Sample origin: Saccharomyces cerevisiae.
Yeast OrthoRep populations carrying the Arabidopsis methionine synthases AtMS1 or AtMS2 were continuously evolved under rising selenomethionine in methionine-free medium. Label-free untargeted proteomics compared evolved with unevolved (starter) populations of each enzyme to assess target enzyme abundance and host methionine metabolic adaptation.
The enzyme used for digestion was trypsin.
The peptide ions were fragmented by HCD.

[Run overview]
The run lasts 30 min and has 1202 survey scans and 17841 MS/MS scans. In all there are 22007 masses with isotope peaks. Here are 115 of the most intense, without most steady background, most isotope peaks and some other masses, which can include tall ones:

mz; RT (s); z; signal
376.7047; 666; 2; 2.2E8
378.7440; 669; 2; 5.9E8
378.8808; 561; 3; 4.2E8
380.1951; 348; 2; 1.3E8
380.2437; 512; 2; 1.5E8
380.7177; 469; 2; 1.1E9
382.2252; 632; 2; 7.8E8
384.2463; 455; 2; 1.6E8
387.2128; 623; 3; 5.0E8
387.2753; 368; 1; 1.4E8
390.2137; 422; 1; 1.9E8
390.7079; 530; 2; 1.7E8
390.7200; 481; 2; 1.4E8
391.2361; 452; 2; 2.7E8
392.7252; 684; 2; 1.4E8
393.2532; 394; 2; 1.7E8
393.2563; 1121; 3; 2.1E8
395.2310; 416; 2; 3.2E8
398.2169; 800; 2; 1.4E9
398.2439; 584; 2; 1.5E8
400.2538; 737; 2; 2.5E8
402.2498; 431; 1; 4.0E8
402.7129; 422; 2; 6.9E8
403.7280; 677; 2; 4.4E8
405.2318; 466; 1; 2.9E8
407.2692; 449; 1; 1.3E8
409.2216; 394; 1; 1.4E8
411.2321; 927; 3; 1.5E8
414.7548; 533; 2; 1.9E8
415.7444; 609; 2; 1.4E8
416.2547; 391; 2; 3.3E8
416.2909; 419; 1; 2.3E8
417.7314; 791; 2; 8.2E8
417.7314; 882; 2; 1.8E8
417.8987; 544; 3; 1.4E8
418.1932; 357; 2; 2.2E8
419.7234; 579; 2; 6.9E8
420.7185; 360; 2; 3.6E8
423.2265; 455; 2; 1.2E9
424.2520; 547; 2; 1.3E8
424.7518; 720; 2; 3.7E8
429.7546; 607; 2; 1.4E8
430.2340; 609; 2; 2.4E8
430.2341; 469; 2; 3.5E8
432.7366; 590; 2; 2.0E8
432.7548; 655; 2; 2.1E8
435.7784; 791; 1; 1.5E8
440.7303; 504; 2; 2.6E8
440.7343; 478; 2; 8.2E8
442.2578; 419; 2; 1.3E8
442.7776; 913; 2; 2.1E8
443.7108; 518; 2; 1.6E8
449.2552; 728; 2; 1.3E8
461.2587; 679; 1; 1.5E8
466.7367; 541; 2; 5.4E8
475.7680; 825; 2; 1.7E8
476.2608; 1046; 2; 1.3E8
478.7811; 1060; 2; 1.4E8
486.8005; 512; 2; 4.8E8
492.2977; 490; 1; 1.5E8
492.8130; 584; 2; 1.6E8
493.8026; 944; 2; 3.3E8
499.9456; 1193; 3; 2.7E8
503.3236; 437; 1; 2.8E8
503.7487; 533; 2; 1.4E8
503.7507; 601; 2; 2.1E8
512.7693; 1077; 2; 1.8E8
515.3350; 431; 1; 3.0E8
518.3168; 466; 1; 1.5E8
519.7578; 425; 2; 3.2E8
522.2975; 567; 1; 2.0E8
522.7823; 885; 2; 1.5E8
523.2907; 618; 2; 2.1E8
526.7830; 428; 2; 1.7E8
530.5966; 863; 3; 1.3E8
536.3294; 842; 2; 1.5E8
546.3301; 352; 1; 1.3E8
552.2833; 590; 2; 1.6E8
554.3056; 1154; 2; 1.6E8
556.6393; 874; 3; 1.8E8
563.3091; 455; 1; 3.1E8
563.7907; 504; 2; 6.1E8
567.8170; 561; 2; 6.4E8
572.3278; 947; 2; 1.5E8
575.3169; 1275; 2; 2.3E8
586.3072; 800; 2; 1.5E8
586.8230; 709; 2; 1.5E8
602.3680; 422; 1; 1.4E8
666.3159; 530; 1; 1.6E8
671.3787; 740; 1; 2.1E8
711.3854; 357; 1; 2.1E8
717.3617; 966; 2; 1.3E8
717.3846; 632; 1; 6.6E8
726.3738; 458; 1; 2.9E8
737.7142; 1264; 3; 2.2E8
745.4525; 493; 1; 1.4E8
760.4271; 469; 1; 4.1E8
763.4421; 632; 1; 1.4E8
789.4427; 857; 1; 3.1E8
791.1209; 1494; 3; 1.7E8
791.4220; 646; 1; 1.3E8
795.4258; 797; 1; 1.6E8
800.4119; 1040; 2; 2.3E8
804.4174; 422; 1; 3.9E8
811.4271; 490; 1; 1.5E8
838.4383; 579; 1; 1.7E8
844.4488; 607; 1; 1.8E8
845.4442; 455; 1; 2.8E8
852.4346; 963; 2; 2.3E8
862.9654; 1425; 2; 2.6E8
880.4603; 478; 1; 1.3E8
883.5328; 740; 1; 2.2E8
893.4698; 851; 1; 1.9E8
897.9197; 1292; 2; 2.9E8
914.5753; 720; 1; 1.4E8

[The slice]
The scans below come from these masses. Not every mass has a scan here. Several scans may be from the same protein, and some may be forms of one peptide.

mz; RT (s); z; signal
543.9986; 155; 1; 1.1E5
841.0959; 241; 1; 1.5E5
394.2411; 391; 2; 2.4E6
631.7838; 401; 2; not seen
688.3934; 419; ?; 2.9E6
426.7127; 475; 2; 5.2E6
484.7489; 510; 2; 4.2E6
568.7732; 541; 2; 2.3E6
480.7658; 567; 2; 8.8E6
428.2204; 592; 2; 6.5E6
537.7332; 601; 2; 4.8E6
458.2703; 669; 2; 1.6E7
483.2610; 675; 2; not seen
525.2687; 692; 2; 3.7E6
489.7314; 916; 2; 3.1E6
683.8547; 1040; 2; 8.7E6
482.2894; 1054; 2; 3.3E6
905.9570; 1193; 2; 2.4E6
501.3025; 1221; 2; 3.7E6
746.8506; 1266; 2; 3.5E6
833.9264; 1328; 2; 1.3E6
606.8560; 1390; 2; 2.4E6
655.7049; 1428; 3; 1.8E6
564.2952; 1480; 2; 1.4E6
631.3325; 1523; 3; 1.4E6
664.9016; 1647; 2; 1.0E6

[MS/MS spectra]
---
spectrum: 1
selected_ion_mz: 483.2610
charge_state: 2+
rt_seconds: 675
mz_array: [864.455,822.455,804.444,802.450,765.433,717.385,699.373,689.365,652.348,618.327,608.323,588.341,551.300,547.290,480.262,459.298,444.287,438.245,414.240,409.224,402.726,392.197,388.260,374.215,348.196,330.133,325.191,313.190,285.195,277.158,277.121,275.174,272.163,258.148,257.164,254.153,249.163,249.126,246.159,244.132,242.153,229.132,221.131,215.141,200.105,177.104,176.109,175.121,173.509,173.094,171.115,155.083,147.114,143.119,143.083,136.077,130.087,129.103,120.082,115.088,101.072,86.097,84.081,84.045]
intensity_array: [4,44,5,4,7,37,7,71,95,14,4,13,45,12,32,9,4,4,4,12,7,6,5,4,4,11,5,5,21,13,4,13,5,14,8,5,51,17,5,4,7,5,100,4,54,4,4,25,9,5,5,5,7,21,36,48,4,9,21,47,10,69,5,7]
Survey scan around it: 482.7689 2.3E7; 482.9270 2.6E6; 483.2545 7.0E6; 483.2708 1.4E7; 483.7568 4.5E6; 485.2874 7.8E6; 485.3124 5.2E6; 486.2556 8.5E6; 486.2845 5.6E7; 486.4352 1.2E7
Best candidate: YIAAGSLDR
P(correct): 99%
Labelled peaks:
y1: 175.12
y5: 547.29
y6: 618.33
y7: 689.37
y8: 802.45
b2: 277.16
b3: 348.20
a2: 249.16
internal AAG: 200.11
internal GSL: 258.15
internal IAAG: 313.19
imm L/I: 86.10
imm Y: 136.08

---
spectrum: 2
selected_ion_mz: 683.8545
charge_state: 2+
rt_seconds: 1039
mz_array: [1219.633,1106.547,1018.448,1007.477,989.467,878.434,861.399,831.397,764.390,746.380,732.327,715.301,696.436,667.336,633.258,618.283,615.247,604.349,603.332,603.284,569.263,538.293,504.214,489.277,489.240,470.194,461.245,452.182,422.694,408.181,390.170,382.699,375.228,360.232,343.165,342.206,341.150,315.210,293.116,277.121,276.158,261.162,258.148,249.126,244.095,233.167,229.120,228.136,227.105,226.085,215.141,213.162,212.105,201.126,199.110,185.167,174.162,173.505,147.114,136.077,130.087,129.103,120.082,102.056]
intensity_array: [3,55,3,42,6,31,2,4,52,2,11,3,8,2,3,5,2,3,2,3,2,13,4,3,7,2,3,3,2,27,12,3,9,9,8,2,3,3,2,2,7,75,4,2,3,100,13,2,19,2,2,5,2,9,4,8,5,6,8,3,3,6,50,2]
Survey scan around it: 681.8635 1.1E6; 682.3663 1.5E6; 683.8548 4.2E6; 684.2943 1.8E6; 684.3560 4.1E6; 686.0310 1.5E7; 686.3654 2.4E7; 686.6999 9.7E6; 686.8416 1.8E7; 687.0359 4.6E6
Best candidate: FLVENPEYVEK
P(correct): 99%
Labelled peaks:
y1: 147.11
y2: 276.16
y3: 375.23
y4: 538.29
y5: 667.34
y6: 764.39
y6++: 382.70
y7: 878.43
y8: 1007.48
y9: 1106.55
y10: 1219.63
b2: 261.16
b3: 360.23
b4: 489.28
y1-H2O: 129.10
y1-NH3: 130.09
y2-H2O: 258.15
y6-H2O: 746.38
y8-H2O: 989.47
a2: 233.17
internal LV-CO: 185.17
internal PE-CO: 199.11
internal VE-CO: 201.13
internal NP: 212.11
internal LV: 213.16
internal EN-H2O: 226.09
internal PE: 227.11
internal VE: 229.12
internal EN: 244.10
internal EY: 293.12
internal ENP: 341.15
internal LVE: 342.21
internal VEN: 343.17
internal PEY: 390.17
internal ENPE: 470.19
internal PEYV: 489.24
internal NPEY: 504.21
internal PEYVE: 618.28
imm E: 102.06
imm F: 120.08
imm Y: 136.08

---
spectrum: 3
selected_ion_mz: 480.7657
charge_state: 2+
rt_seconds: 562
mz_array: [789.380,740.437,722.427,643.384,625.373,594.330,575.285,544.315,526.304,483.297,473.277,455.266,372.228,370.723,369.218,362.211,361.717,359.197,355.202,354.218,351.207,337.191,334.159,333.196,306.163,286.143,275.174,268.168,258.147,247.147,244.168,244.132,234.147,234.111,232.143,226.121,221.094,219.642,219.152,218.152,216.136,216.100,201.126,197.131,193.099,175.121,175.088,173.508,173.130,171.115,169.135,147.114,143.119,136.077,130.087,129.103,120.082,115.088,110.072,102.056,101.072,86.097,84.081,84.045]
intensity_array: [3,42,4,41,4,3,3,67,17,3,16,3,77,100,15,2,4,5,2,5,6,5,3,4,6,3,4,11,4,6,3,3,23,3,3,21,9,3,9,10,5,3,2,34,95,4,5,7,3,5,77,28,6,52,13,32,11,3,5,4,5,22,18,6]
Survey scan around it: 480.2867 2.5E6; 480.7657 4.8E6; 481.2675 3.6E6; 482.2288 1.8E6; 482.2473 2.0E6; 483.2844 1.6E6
Best candidate: GYPVATPQK
P(correct): 99%
Labelled peaks:
y1: 147.11
y2: 275.17
y3: 372.23
y4: 473.28
y5: 544.32
y6: 643.38
y7: 740.44
y7++: 370.72
b2: 221.09
y1-H2O: 129.10
y1-NH3: 130.09
y2-NH3: 258.15
y3-H2O: 354.22
y3-NH3: 355.20
y4-H2O: 455.27
y5-H2O: 526.30
y6-H2O: 625.37
y7-H2O: 722.43
y7-H2O++: 361.72
y7-NH3++: 362.21
a2: 193.10
internal VA-CO: 143.12
internal PV-CO: 169.14
internal VA: 171.12
internal PV: 197.13
internal PQ: 226.12
internal PVA: 268.17
internal PVAT: 369.22
internal PVATPQ: 594.33
imm Q-NH3: 84.05
imm K-NH3: 84.08
imm Q: 101.07
imm Y: 136.08

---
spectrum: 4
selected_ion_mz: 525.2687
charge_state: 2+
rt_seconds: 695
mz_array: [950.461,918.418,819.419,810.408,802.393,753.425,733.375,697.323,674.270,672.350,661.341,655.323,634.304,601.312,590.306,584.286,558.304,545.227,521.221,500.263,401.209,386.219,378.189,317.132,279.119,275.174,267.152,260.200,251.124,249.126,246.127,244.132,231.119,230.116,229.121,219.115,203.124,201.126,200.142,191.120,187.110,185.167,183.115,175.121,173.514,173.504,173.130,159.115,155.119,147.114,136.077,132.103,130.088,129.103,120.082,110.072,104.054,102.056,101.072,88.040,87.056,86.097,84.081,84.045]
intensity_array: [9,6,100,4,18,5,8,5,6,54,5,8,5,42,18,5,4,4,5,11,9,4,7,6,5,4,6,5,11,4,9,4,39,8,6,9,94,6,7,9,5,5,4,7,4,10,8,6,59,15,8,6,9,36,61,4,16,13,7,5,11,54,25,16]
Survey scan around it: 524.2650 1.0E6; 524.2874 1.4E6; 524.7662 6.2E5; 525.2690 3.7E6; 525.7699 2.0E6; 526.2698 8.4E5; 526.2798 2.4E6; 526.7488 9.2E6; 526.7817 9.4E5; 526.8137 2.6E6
Best candidate: VMFATNRPN
P(correct): 99%
Labelled peaks:
y2: 230.12
y3: 386.22
y4: 500.26
y5: 601.31
y6: 672.35
y7: 819.42
y8: 950.46
b2: 231.12
b3: 378.19
y5-NH3: 584.29
y6-NH3: 655.32
y7-NH3: 802.39
y7-H2O++: 401.21
a2: 203.12
internal FA-CO: 191.12
internal FA: 219.12
internal MF-CO: 251.12
internal MF: 279.12
imm N: 87.06
imm M: 104.05
imm F: 120.08

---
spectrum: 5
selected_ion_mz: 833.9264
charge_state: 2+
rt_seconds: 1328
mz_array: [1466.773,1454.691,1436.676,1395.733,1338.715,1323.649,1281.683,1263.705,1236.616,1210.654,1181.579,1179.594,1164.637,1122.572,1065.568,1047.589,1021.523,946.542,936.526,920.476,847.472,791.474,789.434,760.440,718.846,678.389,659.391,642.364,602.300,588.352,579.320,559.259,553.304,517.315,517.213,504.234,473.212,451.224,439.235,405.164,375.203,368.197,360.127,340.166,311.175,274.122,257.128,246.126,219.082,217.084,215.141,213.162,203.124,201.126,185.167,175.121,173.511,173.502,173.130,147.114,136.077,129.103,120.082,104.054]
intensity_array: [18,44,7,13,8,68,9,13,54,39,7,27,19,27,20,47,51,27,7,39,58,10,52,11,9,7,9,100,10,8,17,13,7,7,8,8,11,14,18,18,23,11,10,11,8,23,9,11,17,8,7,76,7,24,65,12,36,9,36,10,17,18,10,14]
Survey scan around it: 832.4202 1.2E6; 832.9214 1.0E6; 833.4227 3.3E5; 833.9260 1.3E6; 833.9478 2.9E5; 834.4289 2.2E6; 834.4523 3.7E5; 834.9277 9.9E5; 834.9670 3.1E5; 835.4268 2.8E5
Best candidate: IVMSGGTTMFPGIAER
P(correct): 99%
Labelled peaks:
y1: 175.12
y3: 375.20
y6: 642.36
y7: 789.43
y8: 920.48
y9: 1021.52
y10: 1122.57
y11: 1179.59
y12: 1236.62
y13: 1323.65
y14: 1454.69
b2: 213.16
y14-H2O: 1436.68
y14-H2O++: 718.85
a2: 185.17
internal MS: 219.08
imm M: 104.05
imm F: 120.08

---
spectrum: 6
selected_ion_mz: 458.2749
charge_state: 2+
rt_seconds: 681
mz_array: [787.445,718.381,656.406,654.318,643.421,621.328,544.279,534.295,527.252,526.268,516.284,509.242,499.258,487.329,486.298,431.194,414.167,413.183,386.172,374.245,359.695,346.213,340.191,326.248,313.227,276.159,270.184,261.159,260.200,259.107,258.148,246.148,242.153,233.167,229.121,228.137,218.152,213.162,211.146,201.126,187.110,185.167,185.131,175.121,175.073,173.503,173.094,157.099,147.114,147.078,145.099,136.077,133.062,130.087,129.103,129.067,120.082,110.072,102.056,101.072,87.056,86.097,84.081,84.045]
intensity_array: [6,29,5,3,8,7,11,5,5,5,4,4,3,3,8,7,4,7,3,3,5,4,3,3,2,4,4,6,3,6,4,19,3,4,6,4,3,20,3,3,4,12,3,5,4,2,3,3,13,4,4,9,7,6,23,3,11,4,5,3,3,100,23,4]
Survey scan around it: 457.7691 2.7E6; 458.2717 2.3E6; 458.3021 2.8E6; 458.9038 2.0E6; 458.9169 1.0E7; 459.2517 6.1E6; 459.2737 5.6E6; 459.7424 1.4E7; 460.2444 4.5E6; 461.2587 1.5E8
Best candidate: KMGLPIEK
P(correct): 99%
Labelled peaks:
y1: 147.11
y2: 276.16
y4: 486.30
y6: 656.41
y7: 787.45
y1-H2O: 129.10
y1-NH3: 130.09
y2-H2O: 258.15
internal PIE: 340.19
imm E-H2O: 84.05
imm K-NH3: 84.08
imm L/I: 86.10
imm E: 102.06

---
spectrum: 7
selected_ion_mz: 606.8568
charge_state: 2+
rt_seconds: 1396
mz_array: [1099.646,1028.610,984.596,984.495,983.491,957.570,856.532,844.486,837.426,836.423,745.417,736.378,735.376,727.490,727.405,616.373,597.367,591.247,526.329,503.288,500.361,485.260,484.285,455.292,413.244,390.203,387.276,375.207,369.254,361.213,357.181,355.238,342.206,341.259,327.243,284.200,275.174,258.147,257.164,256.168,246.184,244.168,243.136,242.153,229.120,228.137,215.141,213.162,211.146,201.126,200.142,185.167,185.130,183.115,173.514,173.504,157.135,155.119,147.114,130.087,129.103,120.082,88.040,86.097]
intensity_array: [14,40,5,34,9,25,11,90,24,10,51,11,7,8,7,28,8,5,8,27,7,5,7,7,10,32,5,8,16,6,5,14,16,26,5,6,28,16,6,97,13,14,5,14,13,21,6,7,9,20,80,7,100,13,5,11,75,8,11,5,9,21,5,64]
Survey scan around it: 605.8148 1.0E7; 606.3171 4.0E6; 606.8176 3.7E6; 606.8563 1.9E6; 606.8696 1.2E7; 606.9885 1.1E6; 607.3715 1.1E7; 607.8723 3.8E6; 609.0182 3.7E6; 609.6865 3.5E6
Best candidate: DLQENLLVLR
P(correct): 90%
Labelled peaks:
y3: 387.28
y4: 500.36
y6: 727.49
y7: 856.53
y8: 984.60
b2: 229.12
b3: 357.18
y8-NH3++: 484.29
a1: 88.04
a2: 201.13
imm L/I: 86.10

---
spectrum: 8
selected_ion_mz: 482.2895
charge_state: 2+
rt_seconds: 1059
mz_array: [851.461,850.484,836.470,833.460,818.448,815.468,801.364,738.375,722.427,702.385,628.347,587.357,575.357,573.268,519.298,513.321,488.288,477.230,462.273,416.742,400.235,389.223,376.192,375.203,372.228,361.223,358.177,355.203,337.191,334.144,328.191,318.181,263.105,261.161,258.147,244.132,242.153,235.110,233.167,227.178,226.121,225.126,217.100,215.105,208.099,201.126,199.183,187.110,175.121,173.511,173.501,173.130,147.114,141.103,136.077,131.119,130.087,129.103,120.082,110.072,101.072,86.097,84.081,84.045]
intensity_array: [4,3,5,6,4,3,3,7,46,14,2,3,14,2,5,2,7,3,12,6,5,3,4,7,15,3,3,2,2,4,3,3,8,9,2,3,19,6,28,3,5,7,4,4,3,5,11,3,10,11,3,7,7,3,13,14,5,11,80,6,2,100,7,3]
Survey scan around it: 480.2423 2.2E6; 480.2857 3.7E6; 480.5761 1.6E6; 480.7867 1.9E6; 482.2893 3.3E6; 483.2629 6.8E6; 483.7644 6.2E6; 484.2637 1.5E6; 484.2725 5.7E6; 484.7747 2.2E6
Best candidate: LQFITVSR
P(correct): 99%
Labelled peaks:
y1: 175.12
y3: 361.22
y4: 462.27
y5: 575.36
y6: 722.43
y7: 850.48
b2: 242.15
b3: 389.22
y7-NH3: 833.46
y7-H2O++: 416.74
b2-NH3: 225.13
internal TV-CO: 173.13
internal VS: 187.11
internal TV: 201.13
internal FI-CO: 233.17
internal FI: 261.16
imm Q-NH3: 84.05
imm L/I: 86.10
imm Q: 101.07
imm F: 120.08
Apparently also in the isolation window: FDALFPQK, 2+, precursor 483.26. Ions: y1 147.11, b2 263.11, b3 334.14, y3 372.23, y4 519.30, y7 818.45

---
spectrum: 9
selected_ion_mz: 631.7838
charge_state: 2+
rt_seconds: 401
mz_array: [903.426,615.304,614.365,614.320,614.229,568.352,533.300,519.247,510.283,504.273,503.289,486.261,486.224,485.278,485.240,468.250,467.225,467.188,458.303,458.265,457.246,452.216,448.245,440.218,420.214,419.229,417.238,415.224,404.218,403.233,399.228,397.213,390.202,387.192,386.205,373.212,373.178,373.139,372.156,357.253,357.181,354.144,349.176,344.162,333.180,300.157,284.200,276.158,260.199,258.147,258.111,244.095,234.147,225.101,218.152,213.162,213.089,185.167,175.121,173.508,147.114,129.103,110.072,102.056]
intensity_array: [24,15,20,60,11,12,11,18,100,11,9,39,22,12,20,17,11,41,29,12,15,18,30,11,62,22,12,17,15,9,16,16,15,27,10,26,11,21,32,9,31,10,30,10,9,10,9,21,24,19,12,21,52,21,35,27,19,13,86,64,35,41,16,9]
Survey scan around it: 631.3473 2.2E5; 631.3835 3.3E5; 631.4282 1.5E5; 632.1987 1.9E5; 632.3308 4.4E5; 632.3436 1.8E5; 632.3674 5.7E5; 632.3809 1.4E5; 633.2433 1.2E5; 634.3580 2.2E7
Best candidate: ETEPENNNTSK
P(correct): 90%
Labelled peaks:
y1: 147.11
y2: 234.15
y8: 903.43
y8++: 452.22
y1-H2O: 129.10
b2-H2O: 213.09
a1: 102.06

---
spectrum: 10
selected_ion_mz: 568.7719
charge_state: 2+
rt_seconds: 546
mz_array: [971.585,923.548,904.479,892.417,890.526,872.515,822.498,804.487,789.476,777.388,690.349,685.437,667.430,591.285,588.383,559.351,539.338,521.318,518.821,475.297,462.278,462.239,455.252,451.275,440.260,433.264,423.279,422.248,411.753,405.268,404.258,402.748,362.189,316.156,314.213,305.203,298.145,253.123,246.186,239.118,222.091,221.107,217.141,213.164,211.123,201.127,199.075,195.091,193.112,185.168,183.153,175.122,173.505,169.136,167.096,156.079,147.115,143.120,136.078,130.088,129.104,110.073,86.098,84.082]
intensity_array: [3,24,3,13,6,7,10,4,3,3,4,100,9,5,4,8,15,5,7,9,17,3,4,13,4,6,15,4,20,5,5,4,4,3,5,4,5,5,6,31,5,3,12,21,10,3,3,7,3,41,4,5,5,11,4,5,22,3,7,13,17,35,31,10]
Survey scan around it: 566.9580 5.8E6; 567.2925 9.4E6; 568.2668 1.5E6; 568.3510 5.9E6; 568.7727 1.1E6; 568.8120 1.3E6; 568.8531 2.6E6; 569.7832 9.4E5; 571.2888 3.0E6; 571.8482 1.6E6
Best candidate: LMDSVESNGGK
P(correct): 99%
Labelled peaks:
y1: 147.12
y5: 462.24
y6: 591.29
y7: 690.35
y8: 777.39
y9: 892.42
y1-H2O: 129.10
y1-NH3: 130.09
a2: 217.14
imm K-NH3: 84.08
imm L/I: 86.10
Apparently also in the isolation window: VITHPIAGTVK, 2+, precursor 568.35. Ions: b2 213.16, y2 246.19, b3 314.21, y4 404.26, b4 451.28, y5 475.30, y6 588.38, y7 685.44, b8 789.48, y8 822.50, b9 890.53, y9 923.55

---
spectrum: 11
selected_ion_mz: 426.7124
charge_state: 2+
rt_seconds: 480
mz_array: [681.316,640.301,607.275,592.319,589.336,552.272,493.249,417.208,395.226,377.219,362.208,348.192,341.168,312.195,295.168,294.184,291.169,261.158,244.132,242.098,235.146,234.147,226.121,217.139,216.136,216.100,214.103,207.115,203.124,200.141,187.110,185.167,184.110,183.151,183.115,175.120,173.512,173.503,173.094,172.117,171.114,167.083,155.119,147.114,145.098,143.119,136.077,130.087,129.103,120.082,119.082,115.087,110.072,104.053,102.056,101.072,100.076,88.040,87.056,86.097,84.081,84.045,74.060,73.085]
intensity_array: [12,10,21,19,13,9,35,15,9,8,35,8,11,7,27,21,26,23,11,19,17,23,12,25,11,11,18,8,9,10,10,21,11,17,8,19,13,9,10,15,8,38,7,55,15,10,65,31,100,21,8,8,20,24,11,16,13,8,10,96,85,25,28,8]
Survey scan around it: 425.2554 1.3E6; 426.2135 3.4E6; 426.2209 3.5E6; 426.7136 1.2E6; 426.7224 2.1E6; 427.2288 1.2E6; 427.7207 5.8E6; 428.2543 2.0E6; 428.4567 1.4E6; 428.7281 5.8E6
Best candidate: QMVMAGSK at M+1
P(correct): 90%
Labelled peaks:
y1: 147.11
y2: 234.15
y3: 291.17
y4: 362.21
y5: 493.25
y6: 592.32
y1-H2O: 129.10
y1-NH3: 130.09
y2-H2O: 216.14
y4-NH3++: 173.09
b2-H2O: 242.10
b3-H2O: 341.17
a1: 101.07
parent-H2O++: 417.21
internal AGS: 216.10
imm Q-NH3: 84.05
imm K-NH3: 84.08
imm M: 104.05

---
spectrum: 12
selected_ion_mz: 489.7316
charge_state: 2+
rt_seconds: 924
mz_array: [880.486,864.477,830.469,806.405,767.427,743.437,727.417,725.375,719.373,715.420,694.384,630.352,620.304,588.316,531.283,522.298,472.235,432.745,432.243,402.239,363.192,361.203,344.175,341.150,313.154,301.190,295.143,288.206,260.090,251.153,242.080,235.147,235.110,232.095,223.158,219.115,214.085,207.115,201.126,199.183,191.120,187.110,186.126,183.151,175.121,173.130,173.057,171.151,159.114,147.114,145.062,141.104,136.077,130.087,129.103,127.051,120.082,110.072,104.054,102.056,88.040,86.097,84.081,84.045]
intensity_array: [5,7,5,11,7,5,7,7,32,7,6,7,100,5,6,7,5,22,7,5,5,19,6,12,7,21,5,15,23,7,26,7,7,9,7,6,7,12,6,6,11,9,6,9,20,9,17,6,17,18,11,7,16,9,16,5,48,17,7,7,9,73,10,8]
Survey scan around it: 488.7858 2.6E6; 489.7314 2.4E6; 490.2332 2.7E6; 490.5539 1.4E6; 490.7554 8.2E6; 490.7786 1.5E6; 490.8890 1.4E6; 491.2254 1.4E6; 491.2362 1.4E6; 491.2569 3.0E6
Best candidate: DGSVMQWR
P(correct): 99%
Labelled peaks:
y1: 175.12
y2: 361.20
y4: 620.30
y5: 719.37
y6: 806.41
b2: 173.06
b3: 260.09
y2-NH3: 344.18
y3-NH3: 472.24
b3-H2O: 242.08
b4-H2O: 341.15
a1: 88.04
a2: 145.06
a3: 232.10
imm Q-NH3: 84.05
imm M: 104.05

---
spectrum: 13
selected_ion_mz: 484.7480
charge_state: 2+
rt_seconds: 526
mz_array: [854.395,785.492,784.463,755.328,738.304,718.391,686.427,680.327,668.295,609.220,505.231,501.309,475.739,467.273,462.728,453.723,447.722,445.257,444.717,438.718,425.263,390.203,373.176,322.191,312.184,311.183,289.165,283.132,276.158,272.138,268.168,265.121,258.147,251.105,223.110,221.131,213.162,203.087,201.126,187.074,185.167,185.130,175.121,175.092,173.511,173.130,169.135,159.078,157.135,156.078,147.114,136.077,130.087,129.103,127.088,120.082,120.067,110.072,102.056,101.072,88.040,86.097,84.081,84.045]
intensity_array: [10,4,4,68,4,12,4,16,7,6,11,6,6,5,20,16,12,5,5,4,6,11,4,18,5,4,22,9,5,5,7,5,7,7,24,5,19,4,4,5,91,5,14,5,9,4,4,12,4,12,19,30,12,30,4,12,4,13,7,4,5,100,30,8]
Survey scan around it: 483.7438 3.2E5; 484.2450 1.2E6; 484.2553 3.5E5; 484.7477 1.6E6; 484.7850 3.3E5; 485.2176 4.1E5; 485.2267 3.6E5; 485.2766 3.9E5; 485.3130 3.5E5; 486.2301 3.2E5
Best candidate: LVSYDNEK at M+1
P(correct): 90%
Also possible: SYSSVGVNR (5%)
More than one peptide fits the precursor and some of the fragments.
Labelled peaks, assuming the first:
y1: 147.11
y2: 276.16
y3: 390.20
y4: 505.23
y5: 668.30
y6: 755.33
y7: 854.40
b2: 213.16
y1-H2O: 129.10
y1-NH3: 130.09
y2-H2O: 258.15
y3-NH3: 373.18
y6-NH3: 738.30
a2: 185.17
internal SY-CO: 223.11
internal SY: 251.11
imm E-H2O: 84.05
imm K-NH3: 84.08
imm L/I: 86.10
imm D: 88.04
imm E: 102.06
imm Y: 136.08

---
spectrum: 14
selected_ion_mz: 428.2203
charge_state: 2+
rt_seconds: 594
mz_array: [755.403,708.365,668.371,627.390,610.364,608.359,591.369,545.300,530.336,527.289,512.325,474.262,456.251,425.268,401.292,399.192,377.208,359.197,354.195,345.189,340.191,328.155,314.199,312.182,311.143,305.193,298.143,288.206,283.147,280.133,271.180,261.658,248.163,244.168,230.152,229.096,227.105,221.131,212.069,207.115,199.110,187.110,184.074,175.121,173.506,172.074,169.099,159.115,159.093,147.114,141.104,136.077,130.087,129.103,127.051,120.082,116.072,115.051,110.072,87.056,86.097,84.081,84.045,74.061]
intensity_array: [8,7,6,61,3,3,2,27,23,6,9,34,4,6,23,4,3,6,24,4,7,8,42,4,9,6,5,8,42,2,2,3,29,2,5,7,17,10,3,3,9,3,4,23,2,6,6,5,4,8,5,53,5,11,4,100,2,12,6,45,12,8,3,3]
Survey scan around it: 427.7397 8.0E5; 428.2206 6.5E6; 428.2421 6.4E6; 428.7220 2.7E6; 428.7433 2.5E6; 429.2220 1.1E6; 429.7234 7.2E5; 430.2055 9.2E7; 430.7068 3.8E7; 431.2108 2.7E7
Best candidate: FYAPETK
P(correct): 99%
Labelled peaks:
y1: 147.11
y2: 248.16
y3: 377.21
y4: 474.26
y5: 545.30
y6: 708.37
b2: 311.14
y1-H2O: 129.10
y1-NH3: 130.09
y2-H2O: 230.15
y3-H2O: 359.20
y4-H2O: 456.25
y5-H2O: 527.29
a2: 283.15
internal AP-CO: 141.10
internal AP: 169.10
internal PE-CO: 199.11
internal PE: 227.11
internal APE-H2O: 280.13
internal APE: 298.14
internal PET: 328.16
internal APET: 399.19
imm T: 74.06
imm E-H2O: 84.05
imm K-NH3: 84.08
imm F: 120.08
imm Y: 136.08

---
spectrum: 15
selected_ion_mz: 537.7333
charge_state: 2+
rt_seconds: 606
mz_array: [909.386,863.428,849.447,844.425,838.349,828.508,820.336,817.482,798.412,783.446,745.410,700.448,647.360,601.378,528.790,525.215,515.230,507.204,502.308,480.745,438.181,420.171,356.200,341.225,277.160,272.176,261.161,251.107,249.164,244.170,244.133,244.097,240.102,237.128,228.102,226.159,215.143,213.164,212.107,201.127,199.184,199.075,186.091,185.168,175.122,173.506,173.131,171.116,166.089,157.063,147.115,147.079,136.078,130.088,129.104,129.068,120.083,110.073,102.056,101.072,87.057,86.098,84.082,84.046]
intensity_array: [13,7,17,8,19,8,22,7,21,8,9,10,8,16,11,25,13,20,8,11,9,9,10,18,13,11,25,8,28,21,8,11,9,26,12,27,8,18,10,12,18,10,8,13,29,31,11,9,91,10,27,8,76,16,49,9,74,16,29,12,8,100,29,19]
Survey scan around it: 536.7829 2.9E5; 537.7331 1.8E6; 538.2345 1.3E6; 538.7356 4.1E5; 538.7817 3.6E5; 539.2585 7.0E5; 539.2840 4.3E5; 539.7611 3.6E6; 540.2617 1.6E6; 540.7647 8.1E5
Best candidate: ENGHSPSEAF
P(correct): 99%
Labelled peaks:
y1: 166.09
y2: 237.13
b2: 244.10
b4: 438.18
b5: 525.22
b8: 838.35
b9: 909.39
b4-H2O: 420.17
b5-H2O: 507.20
b8-H2O: 820.34
a1: 102.06
imm E-H2O: 84.05
imm N: 87.06
imm H: 110.07
imm F: 120.08

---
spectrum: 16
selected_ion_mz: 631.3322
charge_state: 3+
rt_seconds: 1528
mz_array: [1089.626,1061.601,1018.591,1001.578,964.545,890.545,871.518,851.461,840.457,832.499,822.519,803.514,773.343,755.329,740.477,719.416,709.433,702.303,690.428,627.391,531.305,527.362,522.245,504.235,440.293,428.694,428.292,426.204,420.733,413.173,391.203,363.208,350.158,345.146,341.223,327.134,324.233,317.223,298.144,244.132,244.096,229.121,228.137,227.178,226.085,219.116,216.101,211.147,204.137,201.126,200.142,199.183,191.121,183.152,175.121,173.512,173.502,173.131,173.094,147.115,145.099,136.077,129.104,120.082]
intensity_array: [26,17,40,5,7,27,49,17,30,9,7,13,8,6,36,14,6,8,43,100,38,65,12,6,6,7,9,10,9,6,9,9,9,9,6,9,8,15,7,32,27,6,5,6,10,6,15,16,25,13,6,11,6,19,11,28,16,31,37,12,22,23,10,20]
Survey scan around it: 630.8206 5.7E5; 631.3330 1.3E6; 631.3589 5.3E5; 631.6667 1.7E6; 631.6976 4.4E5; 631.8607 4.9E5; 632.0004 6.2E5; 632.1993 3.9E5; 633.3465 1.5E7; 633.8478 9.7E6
Best candidate: NETVEEATQSLYPLIGK
P(correct): 99%
Labelled peaks:
y1: 147.12
y2: 204.14
y3: 317.22
y5: 527.36
y6: 690.43
y7: 803.51
y8: 890.55
b2: 244.10
b3: 345.15
b6: 702.30
b7: 773.34
y1-H2O: 129.10
y9-NH3: 1001.58
b2-H2O: 226.09
b3-H2O: 327.13
b4-H2O: 426.20
b7-H2O: 755.33
a2: 216.10
internal PLI: 324.23
imm Y: 136.08

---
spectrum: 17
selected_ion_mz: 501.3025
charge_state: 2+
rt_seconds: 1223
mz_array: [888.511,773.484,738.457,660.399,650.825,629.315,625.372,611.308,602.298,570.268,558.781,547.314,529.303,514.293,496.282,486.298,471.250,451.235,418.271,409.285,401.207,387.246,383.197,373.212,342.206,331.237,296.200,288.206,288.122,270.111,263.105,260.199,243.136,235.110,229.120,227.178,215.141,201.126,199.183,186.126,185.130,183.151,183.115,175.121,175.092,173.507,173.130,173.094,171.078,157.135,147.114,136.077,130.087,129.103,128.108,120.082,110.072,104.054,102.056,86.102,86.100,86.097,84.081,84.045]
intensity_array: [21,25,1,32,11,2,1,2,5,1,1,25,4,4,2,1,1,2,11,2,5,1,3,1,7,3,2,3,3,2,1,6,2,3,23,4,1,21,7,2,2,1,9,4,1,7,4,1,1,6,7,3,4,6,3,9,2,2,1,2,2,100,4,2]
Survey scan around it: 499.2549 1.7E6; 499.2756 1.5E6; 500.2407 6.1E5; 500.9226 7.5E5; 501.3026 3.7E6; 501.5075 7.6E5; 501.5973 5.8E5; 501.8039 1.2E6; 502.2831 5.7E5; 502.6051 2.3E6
Best candidate: LDIIESALK
P(correct): 99%
Labelled peaks:
y1: 147.11
y2: 260.20
y3: 331.24
y4: 418.27
y5: 547.31
y6: 660.40
y7: 773.48
y7++: 387.25
y8: 888.51
b2: 229.12
b3: 342.21
y1-H2O: 129.10
y1-NH3: 130.09
y5-H2O: 529.30
a2: 201.13
internal AL-CO: 157.14
internal AL: 185.13
internal II-CO: 199.18
internal IE-CO: 215.14
internal II: 227.18
internal IE: 243.14
internal ESA-H2O: 270.11
internal ESA: 288.12
internal IESA: 401.21
internal DIIE: 471.25
imm E-H2O: 84.05
imm K-NH3: 84.08
imm L/I: 86.10
imm E: 102.06

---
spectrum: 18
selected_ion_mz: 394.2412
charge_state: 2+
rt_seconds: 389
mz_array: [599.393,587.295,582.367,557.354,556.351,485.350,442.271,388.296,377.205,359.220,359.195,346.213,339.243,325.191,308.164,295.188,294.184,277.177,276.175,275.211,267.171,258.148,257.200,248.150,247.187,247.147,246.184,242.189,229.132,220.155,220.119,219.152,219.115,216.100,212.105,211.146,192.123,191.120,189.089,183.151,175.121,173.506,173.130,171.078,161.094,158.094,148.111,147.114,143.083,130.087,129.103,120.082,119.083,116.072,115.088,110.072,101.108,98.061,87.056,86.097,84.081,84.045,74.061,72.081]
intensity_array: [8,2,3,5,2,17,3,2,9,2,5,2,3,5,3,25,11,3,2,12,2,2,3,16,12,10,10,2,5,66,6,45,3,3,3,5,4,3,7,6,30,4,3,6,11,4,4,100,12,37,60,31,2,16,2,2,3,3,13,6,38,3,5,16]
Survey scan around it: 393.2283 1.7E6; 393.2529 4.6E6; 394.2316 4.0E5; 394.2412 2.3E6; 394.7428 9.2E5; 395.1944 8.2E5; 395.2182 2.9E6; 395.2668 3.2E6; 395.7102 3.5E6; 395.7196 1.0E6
Best candidate: STNPIKK
P(correct): 99%
Labelled peaks:
y1: 147.11
y2: 275.21
y3: 388.30
y4: 485.35
y5: 599.39
b2: 189.09
y1-H2O: 129.10
y1-NH3: 130.09
y2-H2O: 257.20
y5-NH3: 582.37
b2-H2O: 171.08
a2: 161.09
internal NPI: 325.19
internal PIK: 339.24
imm T: 74.06
imm K-NH3: 84.08
imm L/I: 86.10
imm N: 87.06
imm K: 101.11

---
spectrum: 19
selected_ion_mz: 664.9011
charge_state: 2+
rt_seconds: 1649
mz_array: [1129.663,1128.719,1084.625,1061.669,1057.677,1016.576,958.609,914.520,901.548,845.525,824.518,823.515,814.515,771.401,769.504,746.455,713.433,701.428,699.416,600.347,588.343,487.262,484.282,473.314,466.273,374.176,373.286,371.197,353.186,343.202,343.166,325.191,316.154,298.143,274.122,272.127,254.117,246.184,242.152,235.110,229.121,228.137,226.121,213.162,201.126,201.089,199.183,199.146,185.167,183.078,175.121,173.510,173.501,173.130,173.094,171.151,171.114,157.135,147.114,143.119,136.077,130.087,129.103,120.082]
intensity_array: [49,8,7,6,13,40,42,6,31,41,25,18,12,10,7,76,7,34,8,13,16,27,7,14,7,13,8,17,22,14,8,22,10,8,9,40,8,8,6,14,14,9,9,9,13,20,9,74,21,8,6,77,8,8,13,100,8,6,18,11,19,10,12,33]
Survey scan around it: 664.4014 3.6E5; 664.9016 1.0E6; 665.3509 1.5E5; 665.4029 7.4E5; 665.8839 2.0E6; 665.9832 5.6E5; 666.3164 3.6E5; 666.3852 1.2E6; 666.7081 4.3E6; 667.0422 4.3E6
Best candidate: EAAVIVPFELIK
P(correct): 99%
Labelled peaks:
y1: 147.11
y3: 373.29
y6: 746.46
y7: 845.53
y8: 958.61
y9: 1057.68
y10: 1128.72
b2: 201.09
b3: 272.13
b4: 371.20
b5: 484.28
y1-H2O: 129.10
y1-NH3: 130.09
b2-H2O: 183.08
b3-H2O: 254.12
b4-H2O: 353.19
b5-H2O: 466.27
a2: 173.09
a4: 343.20
internal AAV: 242.15
internal PFE: 374.18
internal PFEL: 487.26
internal PFELI: 600.35
imm F: 120.08

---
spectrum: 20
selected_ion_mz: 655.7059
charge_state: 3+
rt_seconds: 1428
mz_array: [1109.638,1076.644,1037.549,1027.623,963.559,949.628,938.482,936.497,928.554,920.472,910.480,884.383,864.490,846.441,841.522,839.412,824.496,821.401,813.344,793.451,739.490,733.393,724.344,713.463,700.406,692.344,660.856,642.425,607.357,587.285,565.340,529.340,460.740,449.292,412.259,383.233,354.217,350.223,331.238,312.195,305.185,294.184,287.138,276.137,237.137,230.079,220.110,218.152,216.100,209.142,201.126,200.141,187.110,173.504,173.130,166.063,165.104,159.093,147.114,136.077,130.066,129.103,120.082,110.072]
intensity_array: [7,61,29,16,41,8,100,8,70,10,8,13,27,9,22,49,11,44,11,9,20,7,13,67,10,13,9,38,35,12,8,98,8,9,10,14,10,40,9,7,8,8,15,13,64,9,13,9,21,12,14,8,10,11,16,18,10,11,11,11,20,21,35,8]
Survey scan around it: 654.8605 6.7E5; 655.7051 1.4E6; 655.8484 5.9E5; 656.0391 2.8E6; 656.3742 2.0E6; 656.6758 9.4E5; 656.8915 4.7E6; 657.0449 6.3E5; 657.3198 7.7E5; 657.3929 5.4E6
Best candidate: KPQPDWSVVSQALPTLAK
P(correct): 99%
Labelled peaks:
y1: 147.11
y2: 218.15
y3: 331.24
y5: 529.34
y6: 642.43
y7: 713.46
y8: 841.52
y9: 928.55
y10: 1027.62
y13++: 700.41
b3: 354.22
b7: 839.41
b8: 938.48
b9: 1037.55
y1-H2O: 129.10
y2-H2O: 200.14
y2-NH3: 201.13
y8-NH3: 824.50
y8-H2O++: 412.26
b7-H2O: 821.40
b8-H2O: 920.47
b8-H2O++: 460.74
internal SV: 187.11
internal SQ: 216.10
internal SQA: 287.14
internal LPT-H2O: 294.18
internal LPT: 312.20
internal ALPT: 383.23
imm W: 159.09

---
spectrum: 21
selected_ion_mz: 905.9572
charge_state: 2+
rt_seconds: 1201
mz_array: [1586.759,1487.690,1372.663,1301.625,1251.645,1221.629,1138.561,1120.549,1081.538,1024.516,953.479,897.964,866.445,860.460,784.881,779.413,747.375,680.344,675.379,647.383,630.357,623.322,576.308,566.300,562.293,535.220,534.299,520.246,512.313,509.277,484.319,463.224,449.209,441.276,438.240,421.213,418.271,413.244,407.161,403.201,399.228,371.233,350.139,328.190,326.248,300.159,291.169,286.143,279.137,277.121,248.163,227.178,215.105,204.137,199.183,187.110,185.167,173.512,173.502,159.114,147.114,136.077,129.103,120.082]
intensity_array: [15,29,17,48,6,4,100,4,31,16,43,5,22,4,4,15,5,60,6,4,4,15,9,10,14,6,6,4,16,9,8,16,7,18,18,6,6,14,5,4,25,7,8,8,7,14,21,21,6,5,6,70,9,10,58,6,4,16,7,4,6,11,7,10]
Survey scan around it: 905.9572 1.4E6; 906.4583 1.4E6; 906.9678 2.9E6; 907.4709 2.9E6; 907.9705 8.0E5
Best candidate: SVFEQNEM(+15.99)IDAIAVTK
P(correct): 40%
Also possible: anything else (60%)
Labelled peaks:
y1: 147.11
y2: 248.16
y4: 418.27
b2: 187.11
b4: 463.22
y1-H2O: 129.10
a2: 159.11
imm F: 120.08

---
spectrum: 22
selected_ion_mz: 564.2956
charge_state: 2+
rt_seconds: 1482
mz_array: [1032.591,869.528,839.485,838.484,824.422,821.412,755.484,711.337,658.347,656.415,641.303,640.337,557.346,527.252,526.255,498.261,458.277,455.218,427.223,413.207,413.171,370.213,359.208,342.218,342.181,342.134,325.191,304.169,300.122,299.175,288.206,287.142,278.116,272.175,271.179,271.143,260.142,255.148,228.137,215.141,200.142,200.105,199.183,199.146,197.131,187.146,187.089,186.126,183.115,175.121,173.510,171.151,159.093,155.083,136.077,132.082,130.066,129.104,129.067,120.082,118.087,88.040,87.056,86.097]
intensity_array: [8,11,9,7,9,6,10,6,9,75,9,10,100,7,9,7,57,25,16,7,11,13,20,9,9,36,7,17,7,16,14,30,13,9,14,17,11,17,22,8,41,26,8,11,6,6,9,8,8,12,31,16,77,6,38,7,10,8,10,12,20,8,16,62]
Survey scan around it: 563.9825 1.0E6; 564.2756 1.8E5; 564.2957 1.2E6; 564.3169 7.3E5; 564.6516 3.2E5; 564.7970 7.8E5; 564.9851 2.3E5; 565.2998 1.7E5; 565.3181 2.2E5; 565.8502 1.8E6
Best candidate: AGAVAPEDIWV
P(correct): 90%
Labelled peaks:
y1: 118.09
y2: 304.17
b2: 129.07
b3: 200.11
b4: 299.18
b5: 370.21
b8: 711.34
b9: 824.42
a4: 271.18
a5: 342.22
internal GAV: 228.14
internal PED: 342.13
internal APED: 413.17
internal PEDI: 455.22
internal PEDIW: 641.30
imm L/I: 86.10
imm D: 88.04
imm W: 159.09

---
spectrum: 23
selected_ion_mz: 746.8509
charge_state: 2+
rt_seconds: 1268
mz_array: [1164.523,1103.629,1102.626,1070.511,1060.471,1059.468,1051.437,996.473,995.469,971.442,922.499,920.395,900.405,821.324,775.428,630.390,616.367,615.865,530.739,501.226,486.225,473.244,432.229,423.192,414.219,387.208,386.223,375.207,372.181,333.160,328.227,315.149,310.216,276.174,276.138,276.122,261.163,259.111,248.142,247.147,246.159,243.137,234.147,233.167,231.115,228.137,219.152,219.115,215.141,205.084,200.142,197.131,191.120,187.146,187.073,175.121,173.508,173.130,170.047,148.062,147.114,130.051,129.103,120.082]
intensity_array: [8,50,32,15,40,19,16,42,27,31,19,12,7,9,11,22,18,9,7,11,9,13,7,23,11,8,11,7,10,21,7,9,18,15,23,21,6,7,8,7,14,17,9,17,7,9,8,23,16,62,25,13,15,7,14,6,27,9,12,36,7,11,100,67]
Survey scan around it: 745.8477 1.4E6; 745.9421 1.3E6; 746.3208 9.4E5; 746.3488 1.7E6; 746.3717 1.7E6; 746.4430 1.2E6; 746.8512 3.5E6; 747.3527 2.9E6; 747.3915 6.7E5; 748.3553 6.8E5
Best candidate: IEEELGDNAVFAGE
P(correct): 99%
Labelled peaks:
y1: 148.06
y2: 205.08
y3: 276.12
y4: 423.19
b2: 243.14
b3: 372.18
b4: 501.23
b8: 900.41
b9: 971.44
b10: 1070.51
y1-H2O: 130.05
y2-H2O: 187.07
a2: 215.14
internal FAG: 276.14
internal VFAG: 375.21
internal NAVF: 432.23
imm F: 120.08

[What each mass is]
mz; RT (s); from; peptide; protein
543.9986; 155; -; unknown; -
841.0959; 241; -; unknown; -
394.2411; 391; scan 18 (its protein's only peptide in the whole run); STNPIKK; VOA1 (rests on one peptide)
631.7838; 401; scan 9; ETEPENNNTSK; TUP1
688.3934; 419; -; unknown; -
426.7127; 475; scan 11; QMVMAGSK at M+1; RPO21
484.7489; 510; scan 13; LVSYDNEK at M+1; -
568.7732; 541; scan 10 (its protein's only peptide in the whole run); LMDSVESNGGK; DOM34 (rests on one peptide)
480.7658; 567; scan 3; GYPVATPQK; TYS1
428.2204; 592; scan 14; FYAPETK; PRT1
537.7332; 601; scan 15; ENGHSPSEAF; ILV5
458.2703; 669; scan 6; KMGLPIEK; THR4
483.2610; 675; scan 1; YIAAGSLDR; TUP1
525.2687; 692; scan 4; VMFATNRPN; RPT1
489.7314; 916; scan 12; DGSVMQWR; TSL1
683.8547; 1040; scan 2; FLVENPEYVEK; TSL1
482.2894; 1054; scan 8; LQFITVSR; NMA111
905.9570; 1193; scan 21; SVFEQNEM(+15.99)IDAIAVTK (only a guess); RPL3, if the peptide is right
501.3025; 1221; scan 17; LDIIESALK; RPN2
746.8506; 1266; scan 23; IEEELGDNAVFAGE; ENO1
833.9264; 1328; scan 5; IVMSGGTTMFPGIAER; ACT1
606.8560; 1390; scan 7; DLQENLLVLR; RPO21
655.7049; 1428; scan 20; KPQPDWSVVSQALPTLAK; SRP1
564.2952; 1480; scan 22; AGAVAPEDIWV; RPP0
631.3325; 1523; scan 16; NETVEEATQSLYPLIGK; ILV5
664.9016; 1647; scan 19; EAAVIVPFELIK; ODC2

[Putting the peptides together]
- Scans 1 and 9: 2 peptides of General transcriptional corepressor TUP1 (TUP1, P16649). These scans cover residues 237-247 and 541-549 of its 713 residues.
- Scans 2 and 12: 2 peptides of Trehalose synthase complex regulatory subunit TSL1 (TSL1, P38427). These scans cover residues 587-594 and 629-639 of its 1098 residues.
- Scans 7 and 11: 2 peptides of DNA-directed RNA polymerase II subunit RPB1 (RPO21, P04050). These scans cover residues 745-752 and 992-1001 of its 1733 residues.
- Scans 15 and 16: 2 peptides of Ketol-acid reductoisomerase, mitochondrial (ILV5, P06168). These scans cover residues 280-306 of its 395 residues.